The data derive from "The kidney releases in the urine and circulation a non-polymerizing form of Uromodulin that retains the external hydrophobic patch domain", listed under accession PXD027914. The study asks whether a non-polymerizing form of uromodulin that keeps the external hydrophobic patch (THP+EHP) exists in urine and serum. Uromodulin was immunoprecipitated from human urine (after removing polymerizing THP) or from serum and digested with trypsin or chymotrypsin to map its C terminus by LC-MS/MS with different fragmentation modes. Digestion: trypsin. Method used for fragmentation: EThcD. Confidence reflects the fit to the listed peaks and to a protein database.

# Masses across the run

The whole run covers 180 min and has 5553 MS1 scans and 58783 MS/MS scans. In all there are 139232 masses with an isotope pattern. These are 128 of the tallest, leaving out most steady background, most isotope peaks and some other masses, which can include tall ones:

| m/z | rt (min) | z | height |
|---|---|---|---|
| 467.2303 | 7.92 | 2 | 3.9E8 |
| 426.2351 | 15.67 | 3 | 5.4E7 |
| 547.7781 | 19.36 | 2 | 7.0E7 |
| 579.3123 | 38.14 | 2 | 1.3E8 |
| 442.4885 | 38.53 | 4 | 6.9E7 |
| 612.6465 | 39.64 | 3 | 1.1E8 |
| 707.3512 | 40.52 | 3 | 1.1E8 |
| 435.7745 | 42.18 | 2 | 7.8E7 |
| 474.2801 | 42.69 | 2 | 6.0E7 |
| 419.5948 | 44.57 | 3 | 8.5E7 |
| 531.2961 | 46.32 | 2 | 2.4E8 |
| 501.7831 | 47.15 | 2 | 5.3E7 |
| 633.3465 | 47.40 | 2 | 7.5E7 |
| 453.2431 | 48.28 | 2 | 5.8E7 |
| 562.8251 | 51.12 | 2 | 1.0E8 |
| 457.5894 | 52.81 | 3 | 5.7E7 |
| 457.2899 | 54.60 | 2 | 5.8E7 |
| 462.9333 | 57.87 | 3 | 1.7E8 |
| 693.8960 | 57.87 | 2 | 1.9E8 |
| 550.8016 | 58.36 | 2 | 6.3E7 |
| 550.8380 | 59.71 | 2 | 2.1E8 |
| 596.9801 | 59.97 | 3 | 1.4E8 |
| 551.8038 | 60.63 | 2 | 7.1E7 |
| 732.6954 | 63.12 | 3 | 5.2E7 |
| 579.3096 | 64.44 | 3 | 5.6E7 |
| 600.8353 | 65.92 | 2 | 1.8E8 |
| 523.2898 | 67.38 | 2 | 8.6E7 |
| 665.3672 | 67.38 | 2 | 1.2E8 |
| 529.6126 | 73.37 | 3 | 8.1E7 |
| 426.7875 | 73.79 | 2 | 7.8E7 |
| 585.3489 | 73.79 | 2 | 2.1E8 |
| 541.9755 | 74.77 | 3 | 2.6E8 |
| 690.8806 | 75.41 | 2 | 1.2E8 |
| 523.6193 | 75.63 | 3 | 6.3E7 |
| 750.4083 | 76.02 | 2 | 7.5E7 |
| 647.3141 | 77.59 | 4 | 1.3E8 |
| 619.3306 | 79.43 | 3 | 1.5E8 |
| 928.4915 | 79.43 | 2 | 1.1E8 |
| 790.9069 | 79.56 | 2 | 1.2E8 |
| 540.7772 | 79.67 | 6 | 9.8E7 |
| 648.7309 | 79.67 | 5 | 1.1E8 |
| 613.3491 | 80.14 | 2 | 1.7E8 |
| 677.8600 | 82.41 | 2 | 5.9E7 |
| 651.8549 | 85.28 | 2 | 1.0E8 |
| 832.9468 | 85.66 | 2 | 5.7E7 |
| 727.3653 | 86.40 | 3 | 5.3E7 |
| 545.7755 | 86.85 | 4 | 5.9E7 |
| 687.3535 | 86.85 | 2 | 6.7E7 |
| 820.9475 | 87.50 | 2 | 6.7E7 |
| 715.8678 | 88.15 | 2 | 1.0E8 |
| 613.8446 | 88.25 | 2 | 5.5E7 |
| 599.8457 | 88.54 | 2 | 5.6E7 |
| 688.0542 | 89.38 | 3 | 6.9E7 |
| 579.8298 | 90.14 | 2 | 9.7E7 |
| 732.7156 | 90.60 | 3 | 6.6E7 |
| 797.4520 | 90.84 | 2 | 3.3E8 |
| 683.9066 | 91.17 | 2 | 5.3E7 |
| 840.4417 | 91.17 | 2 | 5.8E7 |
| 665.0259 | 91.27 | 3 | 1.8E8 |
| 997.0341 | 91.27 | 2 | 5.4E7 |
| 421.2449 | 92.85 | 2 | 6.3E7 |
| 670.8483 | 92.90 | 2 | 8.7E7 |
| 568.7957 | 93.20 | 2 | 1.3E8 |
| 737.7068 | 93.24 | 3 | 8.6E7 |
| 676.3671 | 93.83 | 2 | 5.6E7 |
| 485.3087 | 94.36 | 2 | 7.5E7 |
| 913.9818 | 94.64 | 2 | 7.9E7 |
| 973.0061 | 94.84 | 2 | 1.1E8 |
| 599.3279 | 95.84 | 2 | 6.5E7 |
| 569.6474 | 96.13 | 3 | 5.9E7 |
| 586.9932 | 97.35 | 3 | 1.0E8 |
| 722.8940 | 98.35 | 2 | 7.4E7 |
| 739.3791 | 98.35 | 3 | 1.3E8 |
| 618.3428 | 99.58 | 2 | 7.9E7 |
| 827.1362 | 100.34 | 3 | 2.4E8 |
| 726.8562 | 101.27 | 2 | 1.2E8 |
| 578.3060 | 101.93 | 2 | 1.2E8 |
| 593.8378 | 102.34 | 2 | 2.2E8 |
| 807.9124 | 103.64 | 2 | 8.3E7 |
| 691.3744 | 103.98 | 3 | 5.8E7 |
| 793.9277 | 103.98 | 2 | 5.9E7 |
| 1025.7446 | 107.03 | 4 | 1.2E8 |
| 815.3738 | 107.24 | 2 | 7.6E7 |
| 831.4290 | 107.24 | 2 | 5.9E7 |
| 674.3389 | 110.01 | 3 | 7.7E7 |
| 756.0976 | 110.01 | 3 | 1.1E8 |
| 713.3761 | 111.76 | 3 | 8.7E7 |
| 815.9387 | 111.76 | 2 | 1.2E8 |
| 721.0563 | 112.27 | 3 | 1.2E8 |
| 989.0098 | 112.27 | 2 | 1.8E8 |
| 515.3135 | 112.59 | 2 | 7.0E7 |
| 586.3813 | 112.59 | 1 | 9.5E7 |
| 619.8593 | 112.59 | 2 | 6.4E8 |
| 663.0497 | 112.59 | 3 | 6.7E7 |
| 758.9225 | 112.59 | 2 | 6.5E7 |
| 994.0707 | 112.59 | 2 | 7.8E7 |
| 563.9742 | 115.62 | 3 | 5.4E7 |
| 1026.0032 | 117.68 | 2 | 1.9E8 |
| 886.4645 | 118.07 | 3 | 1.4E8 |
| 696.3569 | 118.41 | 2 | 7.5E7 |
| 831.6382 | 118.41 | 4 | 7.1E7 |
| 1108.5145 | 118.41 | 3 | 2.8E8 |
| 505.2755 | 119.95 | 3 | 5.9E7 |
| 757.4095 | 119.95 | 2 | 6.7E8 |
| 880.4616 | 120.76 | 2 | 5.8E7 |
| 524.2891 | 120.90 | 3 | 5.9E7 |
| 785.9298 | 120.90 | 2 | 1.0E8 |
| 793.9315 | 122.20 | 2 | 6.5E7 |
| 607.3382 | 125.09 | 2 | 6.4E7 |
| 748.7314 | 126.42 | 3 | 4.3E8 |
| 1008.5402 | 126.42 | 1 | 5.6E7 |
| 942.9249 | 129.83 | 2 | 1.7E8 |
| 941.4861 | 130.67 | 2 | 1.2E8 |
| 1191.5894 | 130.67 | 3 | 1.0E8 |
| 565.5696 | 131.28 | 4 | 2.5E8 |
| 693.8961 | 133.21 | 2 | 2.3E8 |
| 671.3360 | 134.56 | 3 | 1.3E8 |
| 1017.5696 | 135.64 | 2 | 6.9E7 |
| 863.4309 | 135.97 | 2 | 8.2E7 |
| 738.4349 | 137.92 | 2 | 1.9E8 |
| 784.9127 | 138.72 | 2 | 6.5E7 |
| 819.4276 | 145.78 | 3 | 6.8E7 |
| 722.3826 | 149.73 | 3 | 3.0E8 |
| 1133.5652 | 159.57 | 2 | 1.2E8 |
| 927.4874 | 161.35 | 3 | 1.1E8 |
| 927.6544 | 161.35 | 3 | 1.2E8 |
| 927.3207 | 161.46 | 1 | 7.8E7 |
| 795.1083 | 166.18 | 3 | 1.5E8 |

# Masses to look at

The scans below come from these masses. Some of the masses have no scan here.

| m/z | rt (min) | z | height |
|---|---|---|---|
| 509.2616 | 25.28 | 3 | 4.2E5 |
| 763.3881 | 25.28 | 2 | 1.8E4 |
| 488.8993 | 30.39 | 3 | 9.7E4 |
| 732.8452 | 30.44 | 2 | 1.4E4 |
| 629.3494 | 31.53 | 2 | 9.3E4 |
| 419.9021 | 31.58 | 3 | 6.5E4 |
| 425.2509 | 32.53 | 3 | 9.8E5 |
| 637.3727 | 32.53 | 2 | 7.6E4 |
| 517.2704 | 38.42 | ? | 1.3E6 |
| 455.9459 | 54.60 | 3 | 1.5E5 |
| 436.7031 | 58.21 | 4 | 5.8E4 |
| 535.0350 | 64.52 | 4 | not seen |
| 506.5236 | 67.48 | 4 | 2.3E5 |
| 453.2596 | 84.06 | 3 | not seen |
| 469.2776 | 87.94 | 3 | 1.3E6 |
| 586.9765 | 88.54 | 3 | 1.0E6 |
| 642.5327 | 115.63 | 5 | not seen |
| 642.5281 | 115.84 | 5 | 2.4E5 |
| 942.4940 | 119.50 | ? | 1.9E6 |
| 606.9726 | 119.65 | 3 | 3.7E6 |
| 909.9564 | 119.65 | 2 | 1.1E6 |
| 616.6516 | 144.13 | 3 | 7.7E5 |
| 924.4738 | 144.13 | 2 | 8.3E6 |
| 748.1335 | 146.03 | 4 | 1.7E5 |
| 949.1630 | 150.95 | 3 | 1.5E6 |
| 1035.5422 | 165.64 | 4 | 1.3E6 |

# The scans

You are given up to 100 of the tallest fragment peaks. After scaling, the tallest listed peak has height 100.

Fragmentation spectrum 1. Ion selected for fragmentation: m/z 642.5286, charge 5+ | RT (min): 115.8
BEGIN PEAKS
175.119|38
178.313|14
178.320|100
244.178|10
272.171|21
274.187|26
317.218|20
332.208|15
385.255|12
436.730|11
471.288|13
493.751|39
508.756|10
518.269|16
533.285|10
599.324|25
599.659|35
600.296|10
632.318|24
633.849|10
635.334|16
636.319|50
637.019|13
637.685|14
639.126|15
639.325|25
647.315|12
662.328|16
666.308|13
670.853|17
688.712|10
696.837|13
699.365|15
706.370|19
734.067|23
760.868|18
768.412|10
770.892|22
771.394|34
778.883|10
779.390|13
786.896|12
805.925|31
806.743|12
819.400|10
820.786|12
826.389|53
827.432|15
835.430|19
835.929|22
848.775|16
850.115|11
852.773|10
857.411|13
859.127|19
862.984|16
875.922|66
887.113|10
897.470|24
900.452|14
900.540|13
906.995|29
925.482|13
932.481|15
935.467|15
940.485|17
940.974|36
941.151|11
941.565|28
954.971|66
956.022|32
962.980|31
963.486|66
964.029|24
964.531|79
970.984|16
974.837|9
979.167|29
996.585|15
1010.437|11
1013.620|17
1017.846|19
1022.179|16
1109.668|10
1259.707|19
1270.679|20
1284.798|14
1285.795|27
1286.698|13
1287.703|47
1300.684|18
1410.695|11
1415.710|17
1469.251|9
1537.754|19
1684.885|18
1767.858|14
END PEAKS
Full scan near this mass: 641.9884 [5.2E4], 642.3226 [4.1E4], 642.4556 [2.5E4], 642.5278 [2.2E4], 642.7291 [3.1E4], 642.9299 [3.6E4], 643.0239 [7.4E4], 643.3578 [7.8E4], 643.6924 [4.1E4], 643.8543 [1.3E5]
Best match: QEYLDKHPQLAAELKPLAHLFDDETMR
Match probability: 0.99
Annotated peaks: 175.119: y1 | 771.394: c13²⁺ M+1 | 979.167: z25³⁺ | 639.325: p-NH3⁵⁺ M+1 | 897.470: c23³⁺ | 734.067: c19³⁺ | 770.892: c13²⁺ | 835.929: z14²⁺ M+1 | 1270.679: b22-H2O²⁺ | 706.370: c12²⁺ | 1017.846: c26³⁺ | 859.127: c22³⁺ | 835.430: z14²⁺ | 940.485: c24³⁺ | 670.853: c11²⁺ | 635.334: c10²⁺ | 1022.179: z26³⁺ | 970.984: z17²⁺ | 848.775: z22³⁺ | 935.467: z16²⁺ | 639.126: p-NH3⁵⁺ | 827.432: c14²⁺ | 779.390: z13²⁺ M+1 | 666.308: c5 | 786.896: y13²⁺ | 820.786: c21³⁺ | 1010.437: z8 | 778.883: z13²⁺ | 887.113: z23³⁺ | 600.296: z15³⁺

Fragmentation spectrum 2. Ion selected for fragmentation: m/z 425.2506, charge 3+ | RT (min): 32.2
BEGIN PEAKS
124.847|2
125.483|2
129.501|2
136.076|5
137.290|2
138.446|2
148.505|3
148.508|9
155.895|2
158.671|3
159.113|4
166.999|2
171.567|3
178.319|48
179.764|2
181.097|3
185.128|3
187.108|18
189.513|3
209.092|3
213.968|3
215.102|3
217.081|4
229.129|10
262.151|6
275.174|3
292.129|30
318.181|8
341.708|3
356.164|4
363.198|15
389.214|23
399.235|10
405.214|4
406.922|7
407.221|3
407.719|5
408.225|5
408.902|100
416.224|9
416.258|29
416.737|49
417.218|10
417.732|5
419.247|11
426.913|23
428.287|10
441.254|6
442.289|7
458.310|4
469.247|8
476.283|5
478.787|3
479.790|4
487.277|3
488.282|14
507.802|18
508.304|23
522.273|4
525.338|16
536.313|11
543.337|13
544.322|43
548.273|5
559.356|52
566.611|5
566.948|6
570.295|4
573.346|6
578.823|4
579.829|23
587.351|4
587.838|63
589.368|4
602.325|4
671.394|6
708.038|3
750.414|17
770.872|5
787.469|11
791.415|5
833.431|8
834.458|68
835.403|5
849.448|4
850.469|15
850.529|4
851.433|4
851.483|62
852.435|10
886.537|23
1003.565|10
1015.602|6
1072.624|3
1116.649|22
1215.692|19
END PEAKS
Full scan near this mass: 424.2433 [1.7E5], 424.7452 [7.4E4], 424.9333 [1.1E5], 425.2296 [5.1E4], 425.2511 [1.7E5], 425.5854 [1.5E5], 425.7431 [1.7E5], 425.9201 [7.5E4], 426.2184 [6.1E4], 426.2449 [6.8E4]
Best match: VSGQVYVRPLR
Match probability: 0.99
Annotated peaks: 587.838: y10²⁺ | 544.322: y9²⁺ | 886.537: z7 | 389.214: c4 | 579.829: z10²⁺ | 1116.649: c10 | 507.802: z8²⁺ | 187.108: b2 | 750.414: c7 | 525.338: z4 | 488.282: c5 | 536.313: z9²⁺ | 787.469: z6 | 419.247: p-H2O³⁺ | 1003.565: c9 | 1015.602: z8+H | 136.076: Imm-Y | 159.113: a2 | 1072.624: z9+H | 487.277: c5-H

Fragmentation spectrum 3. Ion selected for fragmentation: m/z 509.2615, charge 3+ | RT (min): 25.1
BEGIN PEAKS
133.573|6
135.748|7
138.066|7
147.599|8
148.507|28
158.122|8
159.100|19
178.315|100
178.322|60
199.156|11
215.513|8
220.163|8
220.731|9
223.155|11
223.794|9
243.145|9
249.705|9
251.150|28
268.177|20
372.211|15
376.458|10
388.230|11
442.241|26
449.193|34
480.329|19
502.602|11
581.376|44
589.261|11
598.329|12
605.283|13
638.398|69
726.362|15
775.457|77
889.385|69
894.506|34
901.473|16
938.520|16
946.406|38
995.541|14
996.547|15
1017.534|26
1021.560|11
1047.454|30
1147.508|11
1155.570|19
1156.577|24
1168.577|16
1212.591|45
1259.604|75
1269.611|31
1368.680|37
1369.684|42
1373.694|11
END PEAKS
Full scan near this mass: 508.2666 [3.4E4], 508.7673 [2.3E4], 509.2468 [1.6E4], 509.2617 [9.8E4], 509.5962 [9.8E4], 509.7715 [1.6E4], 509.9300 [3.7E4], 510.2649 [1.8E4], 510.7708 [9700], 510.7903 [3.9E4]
Best match: HILVTGHYGC[Carbamidomethyl]GGVR
Match probability: 0.99
Annotated peaks: 775.457: c7 | 1259.604: z12 | 889.385: z8 | 638.398: c6 | 1212.591: c11 | 581.376: c5 | 1369.684: c13 M+1 | 946.406: z9 | 1368.680: c13 | 1269.611: c12 | 1047.454: z10 | 251.150: b2 | 1156.577: c10 M+1 | 268.177: c2 | 480.329: c4 | 159.100: z1 | 1155.570: c10 | 938.520: c8 | 372.211: z4 | 996.547: c9 M+1 | 995.541: c9 | 605.283: y6 | 223.155: a2 | 589.261: z6 | 388.230: y4 | 1373.694: z13+H

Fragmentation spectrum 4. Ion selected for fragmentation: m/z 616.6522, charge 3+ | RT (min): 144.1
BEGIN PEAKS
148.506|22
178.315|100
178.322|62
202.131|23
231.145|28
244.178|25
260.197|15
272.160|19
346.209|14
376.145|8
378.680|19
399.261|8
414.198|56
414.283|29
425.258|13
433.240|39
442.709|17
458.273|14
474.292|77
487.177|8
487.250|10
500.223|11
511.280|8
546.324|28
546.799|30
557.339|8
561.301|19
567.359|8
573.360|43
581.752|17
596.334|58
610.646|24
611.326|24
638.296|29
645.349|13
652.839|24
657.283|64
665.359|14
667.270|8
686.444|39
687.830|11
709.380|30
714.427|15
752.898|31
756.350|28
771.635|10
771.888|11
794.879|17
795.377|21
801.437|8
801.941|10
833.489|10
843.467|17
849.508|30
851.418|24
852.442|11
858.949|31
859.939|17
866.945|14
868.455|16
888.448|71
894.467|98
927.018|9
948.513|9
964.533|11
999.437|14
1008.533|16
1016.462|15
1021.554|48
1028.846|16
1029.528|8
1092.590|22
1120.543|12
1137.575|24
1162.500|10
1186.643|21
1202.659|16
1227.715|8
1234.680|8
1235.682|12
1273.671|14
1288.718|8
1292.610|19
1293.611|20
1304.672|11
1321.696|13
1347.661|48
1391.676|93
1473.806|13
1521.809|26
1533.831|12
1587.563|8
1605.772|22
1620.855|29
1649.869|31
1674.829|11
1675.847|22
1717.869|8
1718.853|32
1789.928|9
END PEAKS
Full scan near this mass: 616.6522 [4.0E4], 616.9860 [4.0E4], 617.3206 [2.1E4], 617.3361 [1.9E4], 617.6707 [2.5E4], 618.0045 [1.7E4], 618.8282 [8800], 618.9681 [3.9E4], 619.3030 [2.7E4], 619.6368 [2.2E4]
Best match: DDQQGIVAGDYIVDVLK
Match probability: 0.99
Annotated peaks: 1391.676: c13 | 474.292: y4 | 657.283: b6 | 596.334: y11²⁺ | 1021.554: y9 | 573.360: y5 | 686.444: y6 | 1718.853: c16 | 858.949: z16²⁺ | 546.799: y10²⁺ | 849.508: y7 | 756.350: b7 | 244.178: z2 | 610.646: p-H2O³⁺ | 1092.590: y10 | 1605.772: c15 | 1293.611: c12 M+1 | 1292.610: c12 | 260.197: y2 | 1016.462: c10 | 999.437: b10 | 458.273: z4 | 425.258: y7²⁺ | 1473.806: z14 | 964.533: y8 | 1162.500: b11 | 833.489: z7 | 801.941: z15²⁺ M+1 | 948.513: z8 | 1288.718: z12 | 801.437: z15²⁺ | 376.145: c3 | 557.339: z5 | 487.177: b4 | 511.280: y9²⁺
Likely co-fragmented peptide: VNSFISLTEELALSQAK [z=3] - 346.209: y3 | 433.240: y4 | 546.324: y5 | 561.301: b5 | 1120.543: b10 | 1202.659: y11 | 1304.672: b12

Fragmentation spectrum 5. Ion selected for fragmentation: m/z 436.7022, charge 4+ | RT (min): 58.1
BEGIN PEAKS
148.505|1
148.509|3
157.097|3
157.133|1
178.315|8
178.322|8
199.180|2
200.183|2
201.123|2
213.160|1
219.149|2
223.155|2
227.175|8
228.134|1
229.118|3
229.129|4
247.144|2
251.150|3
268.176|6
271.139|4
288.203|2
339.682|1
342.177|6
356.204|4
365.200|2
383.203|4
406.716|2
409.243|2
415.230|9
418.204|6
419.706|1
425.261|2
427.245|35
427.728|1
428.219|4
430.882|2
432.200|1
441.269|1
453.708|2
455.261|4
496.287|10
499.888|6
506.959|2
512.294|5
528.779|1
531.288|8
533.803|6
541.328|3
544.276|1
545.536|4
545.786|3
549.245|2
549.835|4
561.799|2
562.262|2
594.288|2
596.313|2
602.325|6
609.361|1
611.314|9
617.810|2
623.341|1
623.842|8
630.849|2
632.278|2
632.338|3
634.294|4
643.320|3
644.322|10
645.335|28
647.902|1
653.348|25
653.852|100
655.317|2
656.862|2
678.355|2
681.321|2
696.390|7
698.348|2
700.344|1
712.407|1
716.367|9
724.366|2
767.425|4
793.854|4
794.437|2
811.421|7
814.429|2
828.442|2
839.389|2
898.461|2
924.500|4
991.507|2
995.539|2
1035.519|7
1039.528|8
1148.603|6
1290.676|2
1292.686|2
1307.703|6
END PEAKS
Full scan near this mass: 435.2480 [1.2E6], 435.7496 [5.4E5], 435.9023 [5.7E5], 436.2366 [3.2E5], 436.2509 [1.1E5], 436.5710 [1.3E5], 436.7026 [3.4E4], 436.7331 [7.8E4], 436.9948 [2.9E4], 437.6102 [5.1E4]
Best match: no reliable match

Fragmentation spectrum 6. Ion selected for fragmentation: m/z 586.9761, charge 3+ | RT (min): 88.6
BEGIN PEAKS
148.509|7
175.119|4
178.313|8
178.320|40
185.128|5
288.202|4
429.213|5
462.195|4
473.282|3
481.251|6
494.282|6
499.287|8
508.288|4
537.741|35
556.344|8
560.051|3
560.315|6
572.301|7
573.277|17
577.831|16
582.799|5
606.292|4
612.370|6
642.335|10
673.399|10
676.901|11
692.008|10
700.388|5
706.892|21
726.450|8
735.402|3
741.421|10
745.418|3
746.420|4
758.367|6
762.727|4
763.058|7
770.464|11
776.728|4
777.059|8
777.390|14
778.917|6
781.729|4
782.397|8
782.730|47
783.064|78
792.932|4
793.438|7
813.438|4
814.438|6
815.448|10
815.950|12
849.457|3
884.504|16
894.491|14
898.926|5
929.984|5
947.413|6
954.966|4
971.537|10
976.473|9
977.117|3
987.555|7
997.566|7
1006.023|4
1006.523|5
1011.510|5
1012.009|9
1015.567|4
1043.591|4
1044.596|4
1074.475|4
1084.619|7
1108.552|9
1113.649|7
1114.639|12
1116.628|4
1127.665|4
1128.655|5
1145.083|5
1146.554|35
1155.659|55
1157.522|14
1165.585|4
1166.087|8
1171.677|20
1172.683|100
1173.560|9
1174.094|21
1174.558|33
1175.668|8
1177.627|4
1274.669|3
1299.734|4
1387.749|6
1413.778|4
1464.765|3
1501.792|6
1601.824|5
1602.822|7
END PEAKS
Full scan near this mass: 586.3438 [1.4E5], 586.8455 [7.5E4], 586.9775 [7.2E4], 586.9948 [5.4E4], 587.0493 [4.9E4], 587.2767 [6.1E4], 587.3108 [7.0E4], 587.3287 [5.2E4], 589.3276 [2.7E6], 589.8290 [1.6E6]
Best match: DASGNYLKEILGVSHR
Match probability: 0.55
Annotated peaks: 706.892: z12²⁺ | 894.491: z8 | 1108.552: c10 | 1602.822: c15 M+1 | 814.438: z15²⁺ | 778.917: z14²⁺ | 481.251: y4-NH3 | 1601.824: c15 | 1413.778: z12+H | 175.119: y1 | 813.438: y15-H2O²⁺ | 462.195: c5 | 1299.734: z11+H | 1464.765: c14 | 735.402: z13²⁺
Likely co-fragmented peptide: AISNLLSNAIR [z=2] - 185.128: b2 | 288.202: y2 | 473.282: y4 | 499.287: b5 | 560.315: y5 | 612.370: b6 | 673.399: y6 | 987.555: y9 | 997.566: b10

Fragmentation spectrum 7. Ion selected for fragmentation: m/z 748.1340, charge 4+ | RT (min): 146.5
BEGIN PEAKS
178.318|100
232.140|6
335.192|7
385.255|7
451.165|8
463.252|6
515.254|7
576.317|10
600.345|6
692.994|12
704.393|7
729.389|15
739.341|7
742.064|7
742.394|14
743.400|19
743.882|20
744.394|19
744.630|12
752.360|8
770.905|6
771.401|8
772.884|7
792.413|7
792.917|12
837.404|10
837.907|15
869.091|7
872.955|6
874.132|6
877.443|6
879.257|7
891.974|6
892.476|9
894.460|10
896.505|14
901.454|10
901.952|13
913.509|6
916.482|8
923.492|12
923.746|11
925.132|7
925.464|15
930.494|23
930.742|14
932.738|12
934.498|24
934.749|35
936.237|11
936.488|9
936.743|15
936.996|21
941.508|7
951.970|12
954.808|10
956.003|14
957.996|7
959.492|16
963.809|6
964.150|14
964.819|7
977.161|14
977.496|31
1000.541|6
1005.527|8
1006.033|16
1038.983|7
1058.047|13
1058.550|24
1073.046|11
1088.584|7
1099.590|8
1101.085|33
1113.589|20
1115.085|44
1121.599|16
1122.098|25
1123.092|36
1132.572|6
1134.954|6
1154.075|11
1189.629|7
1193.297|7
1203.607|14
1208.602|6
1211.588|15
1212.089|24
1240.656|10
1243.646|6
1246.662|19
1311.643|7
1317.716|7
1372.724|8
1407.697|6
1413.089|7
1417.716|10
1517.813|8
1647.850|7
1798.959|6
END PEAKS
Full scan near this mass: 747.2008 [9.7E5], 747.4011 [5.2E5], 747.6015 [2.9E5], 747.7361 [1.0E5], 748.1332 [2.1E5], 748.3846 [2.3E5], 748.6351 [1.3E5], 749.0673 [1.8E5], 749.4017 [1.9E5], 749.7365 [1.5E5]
Best match: LSLMNDVSAQLKEHFGDQLYDTVIPR
Match probability: 0.99
Annotated peaks: 1212.089: c21²⁺ M+1 | 743.882: p-NH3⁴⁺ | 925.464: z24³⁺ M+1 | 1211.588: c21²⁺ | 837.907: z14²⁺ M+1 | 1203.607: z10 | 901.952: z15²⁺ M+1 | 951.970: c17²⁺ | 792.917: c14²⁺ M+1 | 1154.075: c20²⁺ | 576.317: c5 | 837.404: z14²⁺ | 894.460: c16²⁺ | 901.454: z15²⁺ | 1189.629: c11 | 925.132: z24³⁺ | 385.255: y3 | 957.996: z16²⁺ | 772.884: z13²⁺ | 869.091: b23³⁺ | 1088.584: z9 | 1311.643: c23²⁺ | 1317.716: c12 | 792.413: c14²⁺ | 1407.697: z12 | 877.443: c8

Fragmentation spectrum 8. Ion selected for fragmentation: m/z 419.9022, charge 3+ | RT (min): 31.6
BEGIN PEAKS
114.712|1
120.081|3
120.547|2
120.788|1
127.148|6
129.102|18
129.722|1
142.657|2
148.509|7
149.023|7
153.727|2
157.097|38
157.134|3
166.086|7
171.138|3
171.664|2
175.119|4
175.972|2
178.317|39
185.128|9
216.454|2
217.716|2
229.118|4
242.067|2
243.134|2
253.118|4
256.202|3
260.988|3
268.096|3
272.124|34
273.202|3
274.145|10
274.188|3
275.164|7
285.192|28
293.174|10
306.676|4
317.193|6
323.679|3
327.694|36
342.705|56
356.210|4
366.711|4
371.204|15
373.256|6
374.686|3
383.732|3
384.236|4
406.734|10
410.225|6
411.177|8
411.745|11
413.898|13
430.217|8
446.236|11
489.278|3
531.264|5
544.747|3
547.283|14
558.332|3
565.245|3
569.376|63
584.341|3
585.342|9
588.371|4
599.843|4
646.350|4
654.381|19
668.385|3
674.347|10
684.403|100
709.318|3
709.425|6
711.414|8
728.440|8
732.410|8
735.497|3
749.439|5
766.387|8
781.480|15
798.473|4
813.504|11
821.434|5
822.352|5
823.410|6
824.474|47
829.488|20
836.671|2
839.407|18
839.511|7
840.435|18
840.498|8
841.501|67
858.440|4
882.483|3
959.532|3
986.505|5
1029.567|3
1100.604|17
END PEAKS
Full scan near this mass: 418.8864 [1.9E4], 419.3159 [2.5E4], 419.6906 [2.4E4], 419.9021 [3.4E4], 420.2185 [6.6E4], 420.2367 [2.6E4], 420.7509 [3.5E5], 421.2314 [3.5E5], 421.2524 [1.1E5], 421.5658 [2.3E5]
Best match: RVQLDVTEAAR
Match probability: 0.99
Annotated peaks: 829.488: c7 | 1100.604: c10 | 547.283: y5 | 413.898: p-H2O³⁺ | 446.236: y4 | 274.145: y5²⁺ | 406.734: b7²⁺ | 430.217: z4 | 728.440: c6 | 711.414: b6 | 317.193: y3 | 531.264: z5 | 986.505: z9 | 175.119: y1 | 646.350: y6 | 306.676: b5²⁺ | 858.440: z8 | 356.210: b6²⁺ | 384.236: b3 | 323.679: y6²⁺ | 1029.567: c9 | 120.081: b2-NH3²⁺ | 273.202: c2
Likely co-fragmented peptide: GVDPVVVR [z=2] - 157.097: b2 | 272.124: b3 | 274.188: y2 | 373.256: y3 | 569.376: y5 | 684.403: y6

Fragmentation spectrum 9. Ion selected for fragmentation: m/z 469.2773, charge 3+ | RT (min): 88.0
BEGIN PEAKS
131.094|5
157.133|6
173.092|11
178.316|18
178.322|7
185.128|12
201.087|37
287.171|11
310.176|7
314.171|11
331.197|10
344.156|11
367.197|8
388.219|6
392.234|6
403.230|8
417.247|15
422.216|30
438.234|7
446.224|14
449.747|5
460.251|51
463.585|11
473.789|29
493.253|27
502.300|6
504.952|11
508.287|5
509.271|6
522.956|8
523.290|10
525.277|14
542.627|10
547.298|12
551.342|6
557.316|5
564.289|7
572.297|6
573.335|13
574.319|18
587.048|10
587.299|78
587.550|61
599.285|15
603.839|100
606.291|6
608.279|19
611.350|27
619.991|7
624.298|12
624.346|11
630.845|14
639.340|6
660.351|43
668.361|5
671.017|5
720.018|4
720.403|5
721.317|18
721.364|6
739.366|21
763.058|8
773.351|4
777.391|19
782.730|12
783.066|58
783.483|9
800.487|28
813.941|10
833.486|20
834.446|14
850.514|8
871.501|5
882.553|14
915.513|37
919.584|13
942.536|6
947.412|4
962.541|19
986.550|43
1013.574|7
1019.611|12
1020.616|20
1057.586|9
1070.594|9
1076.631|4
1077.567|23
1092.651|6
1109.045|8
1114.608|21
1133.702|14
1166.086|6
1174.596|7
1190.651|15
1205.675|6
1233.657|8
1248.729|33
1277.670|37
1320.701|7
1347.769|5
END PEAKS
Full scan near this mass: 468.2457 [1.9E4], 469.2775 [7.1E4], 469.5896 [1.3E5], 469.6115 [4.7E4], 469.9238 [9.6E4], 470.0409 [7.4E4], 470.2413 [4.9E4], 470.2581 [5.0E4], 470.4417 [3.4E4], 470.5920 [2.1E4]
Best match: ALEGHVLLLGLDR
Match probability: 0.99
Annotated peaks: 460.251: y4 | 1248.729: c12 | 473.789: b9²⁺ | 611.350: y11²⁺ | 1020.616: c10 | 833.486: b8 | 417.247: b8²⁺ | 1133.702: c11 | 525.277: c5 | 882.553: z8 | 573.335: y5 | 185.128: b2 | 1019.611: z9 | 287.171: y5²⁺ | 624.346: c6 | 314.171: b3 | 331.197: c3 | 783.483: z7 | 850.514: c8 | 403.230: y3 | 1092.651: y10 | 157.133: a2 | 388.219: c4 | 502.300: b10²⁺ | 1205.675: z11 | 720.403: b7 | 557.316: z5 | 1076.631: z10
Likely co-fragmented peptide: AELDKLLDAAGYK [z=3] - 201.087: b2 | 310.176: y2 | 367.197: y3 | 438.234: y4 | 509.271: y5 | 624.298: y6

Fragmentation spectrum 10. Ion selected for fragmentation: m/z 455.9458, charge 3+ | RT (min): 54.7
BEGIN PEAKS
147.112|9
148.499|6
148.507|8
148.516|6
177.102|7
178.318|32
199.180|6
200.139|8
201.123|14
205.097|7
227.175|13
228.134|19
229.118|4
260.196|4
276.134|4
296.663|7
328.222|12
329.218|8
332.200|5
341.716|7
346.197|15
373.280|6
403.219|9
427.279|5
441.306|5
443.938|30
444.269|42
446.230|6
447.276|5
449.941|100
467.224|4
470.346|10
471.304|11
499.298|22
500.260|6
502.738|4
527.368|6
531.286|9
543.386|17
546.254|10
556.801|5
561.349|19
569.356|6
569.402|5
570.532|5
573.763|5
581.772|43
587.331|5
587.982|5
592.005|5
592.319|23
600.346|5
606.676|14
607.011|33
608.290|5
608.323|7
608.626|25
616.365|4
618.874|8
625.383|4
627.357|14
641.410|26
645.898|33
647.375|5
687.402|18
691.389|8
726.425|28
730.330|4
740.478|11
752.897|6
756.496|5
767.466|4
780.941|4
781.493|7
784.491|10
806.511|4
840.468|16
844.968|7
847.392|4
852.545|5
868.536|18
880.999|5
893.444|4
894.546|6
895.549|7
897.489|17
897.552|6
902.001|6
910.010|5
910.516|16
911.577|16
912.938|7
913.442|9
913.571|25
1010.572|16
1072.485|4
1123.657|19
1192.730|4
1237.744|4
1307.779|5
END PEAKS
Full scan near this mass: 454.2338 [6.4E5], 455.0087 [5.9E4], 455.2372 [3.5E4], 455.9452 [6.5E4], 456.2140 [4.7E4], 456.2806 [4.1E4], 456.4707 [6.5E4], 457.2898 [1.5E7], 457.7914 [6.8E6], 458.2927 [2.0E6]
Best match: no confident match

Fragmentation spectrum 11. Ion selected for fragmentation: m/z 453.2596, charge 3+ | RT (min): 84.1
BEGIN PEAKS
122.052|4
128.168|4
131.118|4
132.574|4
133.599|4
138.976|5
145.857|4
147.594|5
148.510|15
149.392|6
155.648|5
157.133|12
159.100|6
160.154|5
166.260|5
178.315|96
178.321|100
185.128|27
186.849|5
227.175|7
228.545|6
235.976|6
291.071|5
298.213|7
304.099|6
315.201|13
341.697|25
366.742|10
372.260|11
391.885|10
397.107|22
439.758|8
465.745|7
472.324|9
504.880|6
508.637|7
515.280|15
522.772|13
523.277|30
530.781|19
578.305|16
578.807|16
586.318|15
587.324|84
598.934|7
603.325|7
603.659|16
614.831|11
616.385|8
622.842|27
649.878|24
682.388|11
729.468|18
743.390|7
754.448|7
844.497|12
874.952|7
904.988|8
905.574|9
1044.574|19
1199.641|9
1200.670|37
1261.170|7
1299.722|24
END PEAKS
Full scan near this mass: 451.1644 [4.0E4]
Best match: IALGMILDAERR
Match probability: 0.99
Annotated peaks: 587.324: y10²⁺ | 1200.670: c11 | 622.842: y11²⁺ | 185.128: b2 | 530.781: y9²⁺ | 1044.574: c10 | 729.468: c7 | 578.807: y10-NH3²⁺ | 515.280: z4 | 522.772: z9²⁺ | 315.201: z2 | 844.497: c8 | 157.133: a2 | 614.831: z11²⁺ | 372.260: c4 | 391.885: y10³⁺ | 616.385: c6 | 298.213: b3 | 743.390: z6 | 159.100: z1 | 131.118: c1

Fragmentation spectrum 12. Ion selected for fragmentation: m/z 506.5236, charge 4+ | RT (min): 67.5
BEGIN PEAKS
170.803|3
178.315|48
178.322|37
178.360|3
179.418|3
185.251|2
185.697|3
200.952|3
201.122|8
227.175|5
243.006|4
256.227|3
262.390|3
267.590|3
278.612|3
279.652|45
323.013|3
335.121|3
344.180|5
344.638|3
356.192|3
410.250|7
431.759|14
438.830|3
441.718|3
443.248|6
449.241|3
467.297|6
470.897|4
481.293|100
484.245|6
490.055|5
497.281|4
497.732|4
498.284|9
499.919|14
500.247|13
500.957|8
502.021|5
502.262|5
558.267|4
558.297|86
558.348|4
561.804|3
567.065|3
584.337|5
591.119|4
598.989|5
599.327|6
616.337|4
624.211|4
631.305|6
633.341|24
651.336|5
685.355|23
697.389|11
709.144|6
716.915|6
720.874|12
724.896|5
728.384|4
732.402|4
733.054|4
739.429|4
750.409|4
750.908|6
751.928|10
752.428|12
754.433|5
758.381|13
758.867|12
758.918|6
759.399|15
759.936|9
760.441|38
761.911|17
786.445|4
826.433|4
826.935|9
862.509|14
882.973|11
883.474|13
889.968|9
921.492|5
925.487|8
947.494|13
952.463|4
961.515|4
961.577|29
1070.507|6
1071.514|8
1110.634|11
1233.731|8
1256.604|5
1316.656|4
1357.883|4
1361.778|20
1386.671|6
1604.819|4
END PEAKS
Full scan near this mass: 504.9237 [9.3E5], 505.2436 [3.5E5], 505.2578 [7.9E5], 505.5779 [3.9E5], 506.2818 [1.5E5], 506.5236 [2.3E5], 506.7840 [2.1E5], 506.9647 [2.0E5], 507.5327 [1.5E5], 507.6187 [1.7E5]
Best match: IDLPQAEPERVKEEIEK
Match probability: 0.99
Annotated peaks: 633.341: c11²⁺ | 685.355: z11²⁺ | 761.911: c13²⁺ | 759.399: z6 | 883.474: c15²⁺ M+1 | 947.494: c16²⁺ | 720.874: z12²⁺ | 882.973: c15²⁺ | 697.389: c12²⁺ | 889.968: z15²⁺ | 201.122: a2 | 631.305: z5 | 599.327: y15³⁺ M+1 | 502.262: z4 | 584.337: c5 | 502.021: p-H2O⁴⁺ | 598.989: y15³⁺ | 826.433: c14²⁺

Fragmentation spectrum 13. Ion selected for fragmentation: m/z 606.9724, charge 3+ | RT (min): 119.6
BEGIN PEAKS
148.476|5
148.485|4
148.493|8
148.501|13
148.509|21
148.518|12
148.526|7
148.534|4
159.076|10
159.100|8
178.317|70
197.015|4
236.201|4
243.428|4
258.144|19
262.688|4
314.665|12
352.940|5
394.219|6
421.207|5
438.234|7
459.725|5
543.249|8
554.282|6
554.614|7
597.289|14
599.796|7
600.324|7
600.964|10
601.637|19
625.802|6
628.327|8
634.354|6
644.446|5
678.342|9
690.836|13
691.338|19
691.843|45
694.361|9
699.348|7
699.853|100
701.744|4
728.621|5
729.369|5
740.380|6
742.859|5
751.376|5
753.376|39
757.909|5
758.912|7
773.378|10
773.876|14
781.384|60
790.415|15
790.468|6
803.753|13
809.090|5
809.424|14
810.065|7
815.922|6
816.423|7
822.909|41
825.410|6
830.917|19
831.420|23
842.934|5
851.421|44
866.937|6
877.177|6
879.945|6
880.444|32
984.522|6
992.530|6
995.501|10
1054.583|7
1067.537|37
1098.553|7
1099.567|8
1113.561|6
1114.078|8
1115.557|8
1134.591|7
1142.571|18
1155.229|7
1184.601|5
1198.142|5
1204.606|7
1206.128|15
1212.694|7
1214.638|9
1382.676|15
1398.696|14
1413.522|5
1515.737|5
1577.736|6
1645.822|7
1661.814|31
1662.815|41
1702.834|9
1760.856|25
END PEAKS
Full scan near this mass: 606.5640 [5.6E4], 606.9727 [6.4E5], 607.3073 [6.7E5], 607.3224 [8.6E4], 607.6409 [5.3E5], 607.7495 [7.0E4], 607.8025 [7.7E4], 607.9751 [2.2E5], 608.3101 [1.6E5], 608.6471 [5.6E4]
Best match: TGVYTVDEIFDFTRR
Match probability: 0.99
Annotated peaks: 699.853: y11²⁺ | 781.384: y12²⁺ | 691.843: z11²⁺ | 851.421: z14²⁺ | 1662.815: c14 M+1 | 753.376: c7 | 1067.537: z8 | 1661.814: c14 | 831.420: y13²⁺ M+1 | 830.917: y13²⁺ | 691.338: y11-NH3²⁺ | 258.144: b3 | 1142.571: c10 | 1382.676: z11 | 1398.696: y11 | 773.876: z12²⁺ M+1 | 995.501: c9 | 600.964: p-H2O³⁺ | 159.076: b2 | 773.378: z12²⁺ | 1702.834: z14+H | 678.342: z5 | 694.361: y5 | 159.100: z1 | 1645.822: z13+H | 438.234: c4 | 599.796: y9²⁺ | 554.614: y13³⁺ M+1 | 825.410: z6 | 554.282: y13³⁺ | 421.207: b4

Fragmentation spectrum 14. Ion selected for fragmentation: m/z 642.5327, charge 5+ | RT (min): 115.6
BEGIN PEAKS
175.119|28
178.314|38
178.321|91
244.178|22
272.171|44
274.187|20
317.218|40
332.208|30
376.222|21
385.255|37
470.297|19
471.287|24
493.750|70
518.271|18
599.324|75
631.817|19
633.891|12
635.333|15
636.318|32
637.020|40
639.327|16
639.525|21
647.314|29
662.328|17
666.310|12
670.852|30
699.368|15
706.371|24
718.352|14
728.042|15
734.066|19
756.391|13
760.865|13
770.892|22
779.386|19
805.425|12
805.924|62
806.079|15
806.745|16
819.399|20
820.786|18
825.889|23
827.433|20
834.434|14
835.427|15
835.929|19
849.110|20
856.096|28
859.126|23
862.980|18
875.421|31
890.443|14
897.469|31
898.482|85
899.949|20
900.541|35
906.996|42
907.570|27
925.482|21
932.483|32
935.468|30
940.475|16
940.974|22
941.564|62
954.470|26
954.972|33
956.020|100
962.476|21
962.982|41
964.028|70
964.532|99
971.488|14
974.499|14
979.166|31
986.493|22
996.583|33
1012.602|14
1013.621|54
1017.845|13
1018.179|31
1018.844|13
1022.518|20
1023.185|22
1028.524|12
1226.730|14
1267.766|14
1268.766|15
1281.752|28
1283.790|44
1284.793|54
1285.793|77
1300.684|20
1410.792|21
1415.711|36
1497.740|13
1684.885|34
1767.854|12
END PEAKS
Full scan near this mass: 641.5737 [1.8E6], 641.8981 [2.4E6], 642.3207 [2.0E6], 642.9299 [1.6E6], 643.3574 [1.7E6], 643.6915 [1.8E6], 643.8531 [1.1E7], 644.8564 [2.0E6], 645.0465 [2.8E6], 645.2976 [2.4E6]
The same precursor as scan 1 and at about the same time. Recurring here: scan 1's c22³⁺, c23³⁺, c24³⁺, c26³⁺, y1, z14²⁺, z16²⁺ and z25³⁺.
Best match: QEYLDKHPQLAAELKPLAHLFDDETMR
Match probability: 0.90
Annotated peaks: 1018.179: c26³⁺ M+1 | 979.166: z25³⁺ | 897.469: c23³⁺ | 670.852: c11²⁺ | 935.468: z16²⁺ | 175.119: y1 | 706.371: c12²⁺ | 859.126: c22³⁺ | 770.892: c13²⁺ | 899.949: z15²⁺ | 827.433: c14²⁺ | 835.929: z14²⁺ M+1 | 734.066: c19³⁺ | 820.786: c21³⁺ | 940.475: c24³⁺ | 806.079: z21³⁺ | 635.333: c10²⁺ | 835.427: z14²⁺ | 728.042: z19³⁺ | 834.434: y14-H2O²⁺ | 1017.845: c26³⁺ | 1028.524: c8 | 666.310: c5
Likely co-fragmented peptide: WKEGEATLAPSLDLVGKI [z=3] - 317.218: y3 | 941.564: y9 | 986.493: b9 | 1012.602: y10 | 1226.730: y12

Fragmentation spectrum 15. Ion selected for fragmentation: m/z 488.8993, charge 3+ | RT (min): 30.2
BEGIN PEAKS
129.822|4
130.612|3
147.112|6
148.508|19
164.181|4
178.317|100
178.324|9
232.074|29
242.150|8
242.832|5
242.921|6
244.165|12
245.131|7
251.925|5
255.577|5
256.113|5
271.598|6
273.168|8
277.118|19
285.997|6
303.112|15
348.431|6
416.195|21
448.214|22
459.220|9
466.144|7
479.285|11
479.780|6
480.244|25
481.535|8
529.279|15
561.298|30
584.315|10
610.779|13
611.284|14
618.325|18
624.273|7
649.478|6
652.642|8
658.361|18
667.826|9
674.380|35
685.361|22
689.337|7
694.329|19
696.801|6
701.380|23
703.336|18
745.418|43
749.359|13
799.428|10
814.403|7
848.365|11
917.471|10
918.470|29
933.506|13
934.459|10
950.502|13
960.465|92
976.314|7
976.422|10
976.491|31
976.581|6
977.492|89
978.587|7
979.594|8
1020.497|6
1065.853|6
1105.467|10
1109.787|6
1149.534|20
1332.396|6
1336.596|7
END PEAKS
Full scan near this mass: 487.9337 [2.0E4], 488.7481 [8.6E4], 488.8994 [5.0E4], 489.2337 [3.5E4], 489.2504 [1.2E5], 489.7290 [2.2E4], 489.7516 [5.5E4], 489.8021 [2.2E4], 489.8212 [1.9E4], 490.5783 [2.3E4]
Best match: MLVEQDRMEDAK
Match probability: 0.90
Annotated peaks: 1149.534: c9 | 618.325: c5 | 611.284: y10²⁺ M+1 | 749.359: y6 | 610.779: y10²⁺ | 848.365: z7 | 1105.467: z9 | 976.422: z8 | 624.273: b10²⁺ | 245.131: b2 | 1020.497: c8 | 147.112: y1
Likely co-fragmented peptide: AC[Carbamidomethyl]ALLTDGR [z=2] - 232.074: b2 | 303.112: b3 | 416.195: b4 | 448.214: y4 | 529.279: b5 | 561.298: y5 | 674.380: y6 | 745.418: y7

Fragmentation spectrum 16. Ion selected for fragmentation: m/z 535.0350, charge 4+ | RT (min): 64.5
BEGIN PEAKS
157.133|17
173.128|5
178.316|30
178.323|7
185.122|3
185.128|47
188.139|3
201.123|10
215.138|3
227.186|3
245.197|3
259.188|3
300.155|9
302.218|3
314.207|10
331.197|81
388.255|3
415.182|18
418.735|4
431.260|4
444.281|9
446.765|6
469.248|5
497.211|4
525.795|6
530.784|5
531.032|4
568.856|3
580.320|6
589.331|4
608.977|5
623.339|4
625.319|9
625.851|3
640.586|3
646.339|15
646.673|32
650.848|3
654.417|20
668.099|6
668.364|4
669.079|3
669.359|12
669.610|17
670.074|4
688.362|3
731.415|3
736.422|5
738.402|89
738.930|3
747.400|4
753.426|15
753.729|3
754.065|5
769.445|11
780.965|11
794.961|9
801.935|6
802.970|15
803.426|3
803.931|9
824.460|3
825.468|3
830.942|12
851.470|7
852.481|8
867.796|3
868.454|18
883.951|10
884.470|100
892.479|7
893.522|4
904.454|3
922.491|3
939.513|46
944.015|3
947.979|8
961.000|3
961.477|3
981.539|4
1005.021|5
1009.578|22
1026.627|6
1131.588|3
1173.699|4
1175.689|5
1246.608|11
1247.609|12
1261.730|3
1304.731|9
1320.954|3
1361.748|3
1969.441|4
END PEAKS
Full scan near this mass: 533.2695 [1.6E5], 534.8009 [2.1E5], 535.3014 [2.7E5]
Best match: SIIGC[Carbamidomethyl]PSATGVADRINHQIK
Match probability: 0.90
Annotated peaks: 646.673: y18³⁺ M+1 | 646.339: y18³⁺ | 1247.609: c13 M+1 | 1246.608: c13 | 314.207: b3 | 883.951: y16²⁺ | 201.123: b2 | 803.931: y15²⁺ | 947.979: c18²⁺ | 446.765: z7²⁺ | 736.422: z6 | 173.128: a2 | 623.339: z5 | 668.364: z12²⁺ | 589.331: z10²⁺ | 747.400: z14²⁺ | 961.477: c10 | 961.000: z18²⁺ | 904.454: c9 | 1131.588: c12 | 388.255: y3 | 625.851: y11²⁺
Likely co-fragmented peptide: AIDDPLLPSK [z=2] - 185.128: b2 | 300.155: b3 | 331.197: y3 | 415.182: b4 | 444.281: y4 | 625.319: b6 | 654.417: y6 | 738.402: b7 | 769.445: y7 | 884.470: y8 | 922.491: b9

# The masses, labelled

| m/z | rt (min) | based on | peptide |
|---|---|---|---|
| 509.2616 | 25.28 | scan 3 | HILVTGHYGC[Carbamidomethyl]GGVR |
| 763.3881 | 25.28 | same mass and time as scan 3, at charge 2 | HILVTGHYGC[Carbamidomethyl]GGVR |
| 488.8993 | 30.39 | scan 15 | MLVEQDRMEDAK |
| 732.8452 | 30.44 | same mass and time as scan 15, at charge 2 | MLVEQDRMEDAK |
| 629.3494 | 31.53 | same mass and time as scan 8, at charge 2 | RVQLDVTEAAR |
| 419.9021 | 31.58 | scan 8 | RVQLDVTEAAR |
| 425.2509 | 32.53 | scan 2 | VSGQVYVRPLR |
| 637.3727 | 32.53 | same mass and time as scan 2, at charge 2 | VSGQVYVRPLR |
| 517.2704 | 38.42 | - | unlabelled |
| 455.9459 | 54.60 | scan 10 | unlabelled |
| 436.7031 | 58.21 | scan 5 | unlabelled |
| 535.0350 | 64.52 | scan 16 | SIIGC[Carbamidomethyl]PSATGVADRINHQIK |
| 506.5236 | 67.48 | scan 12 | IDLPQAEPERVKEEIEK |
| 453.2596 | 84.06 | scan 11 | IALGMILDAERR |
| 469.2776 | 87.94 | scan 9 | ALEGHVLLLGLDR |
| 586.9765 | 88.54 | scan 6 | DASGNYLKEILGVSHR (uncertain) |
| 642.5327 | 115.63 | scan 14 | QEYLDKHPQLAAELKPLAHLFDDETMR |
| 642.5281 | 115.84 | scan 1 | QEYLDKHPQLAAELKPLAHLFDDETMR |
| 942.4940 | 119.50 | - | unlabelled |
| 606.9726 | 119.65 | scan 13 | TGVYTVDEIFDFTRR |
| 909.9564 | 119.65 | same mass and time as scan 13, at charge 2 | TGVYTVDEIFDFTRR |
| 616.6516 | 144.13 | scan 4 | DDQQGIVAGDYIVDVLK |
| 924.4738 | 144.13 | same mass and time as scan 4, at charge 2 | DDQQGIVAGDYIVDVLK |
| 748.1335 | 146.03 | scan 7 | LSLMNDVSAQLKEHFGDQLYDTVIPR |
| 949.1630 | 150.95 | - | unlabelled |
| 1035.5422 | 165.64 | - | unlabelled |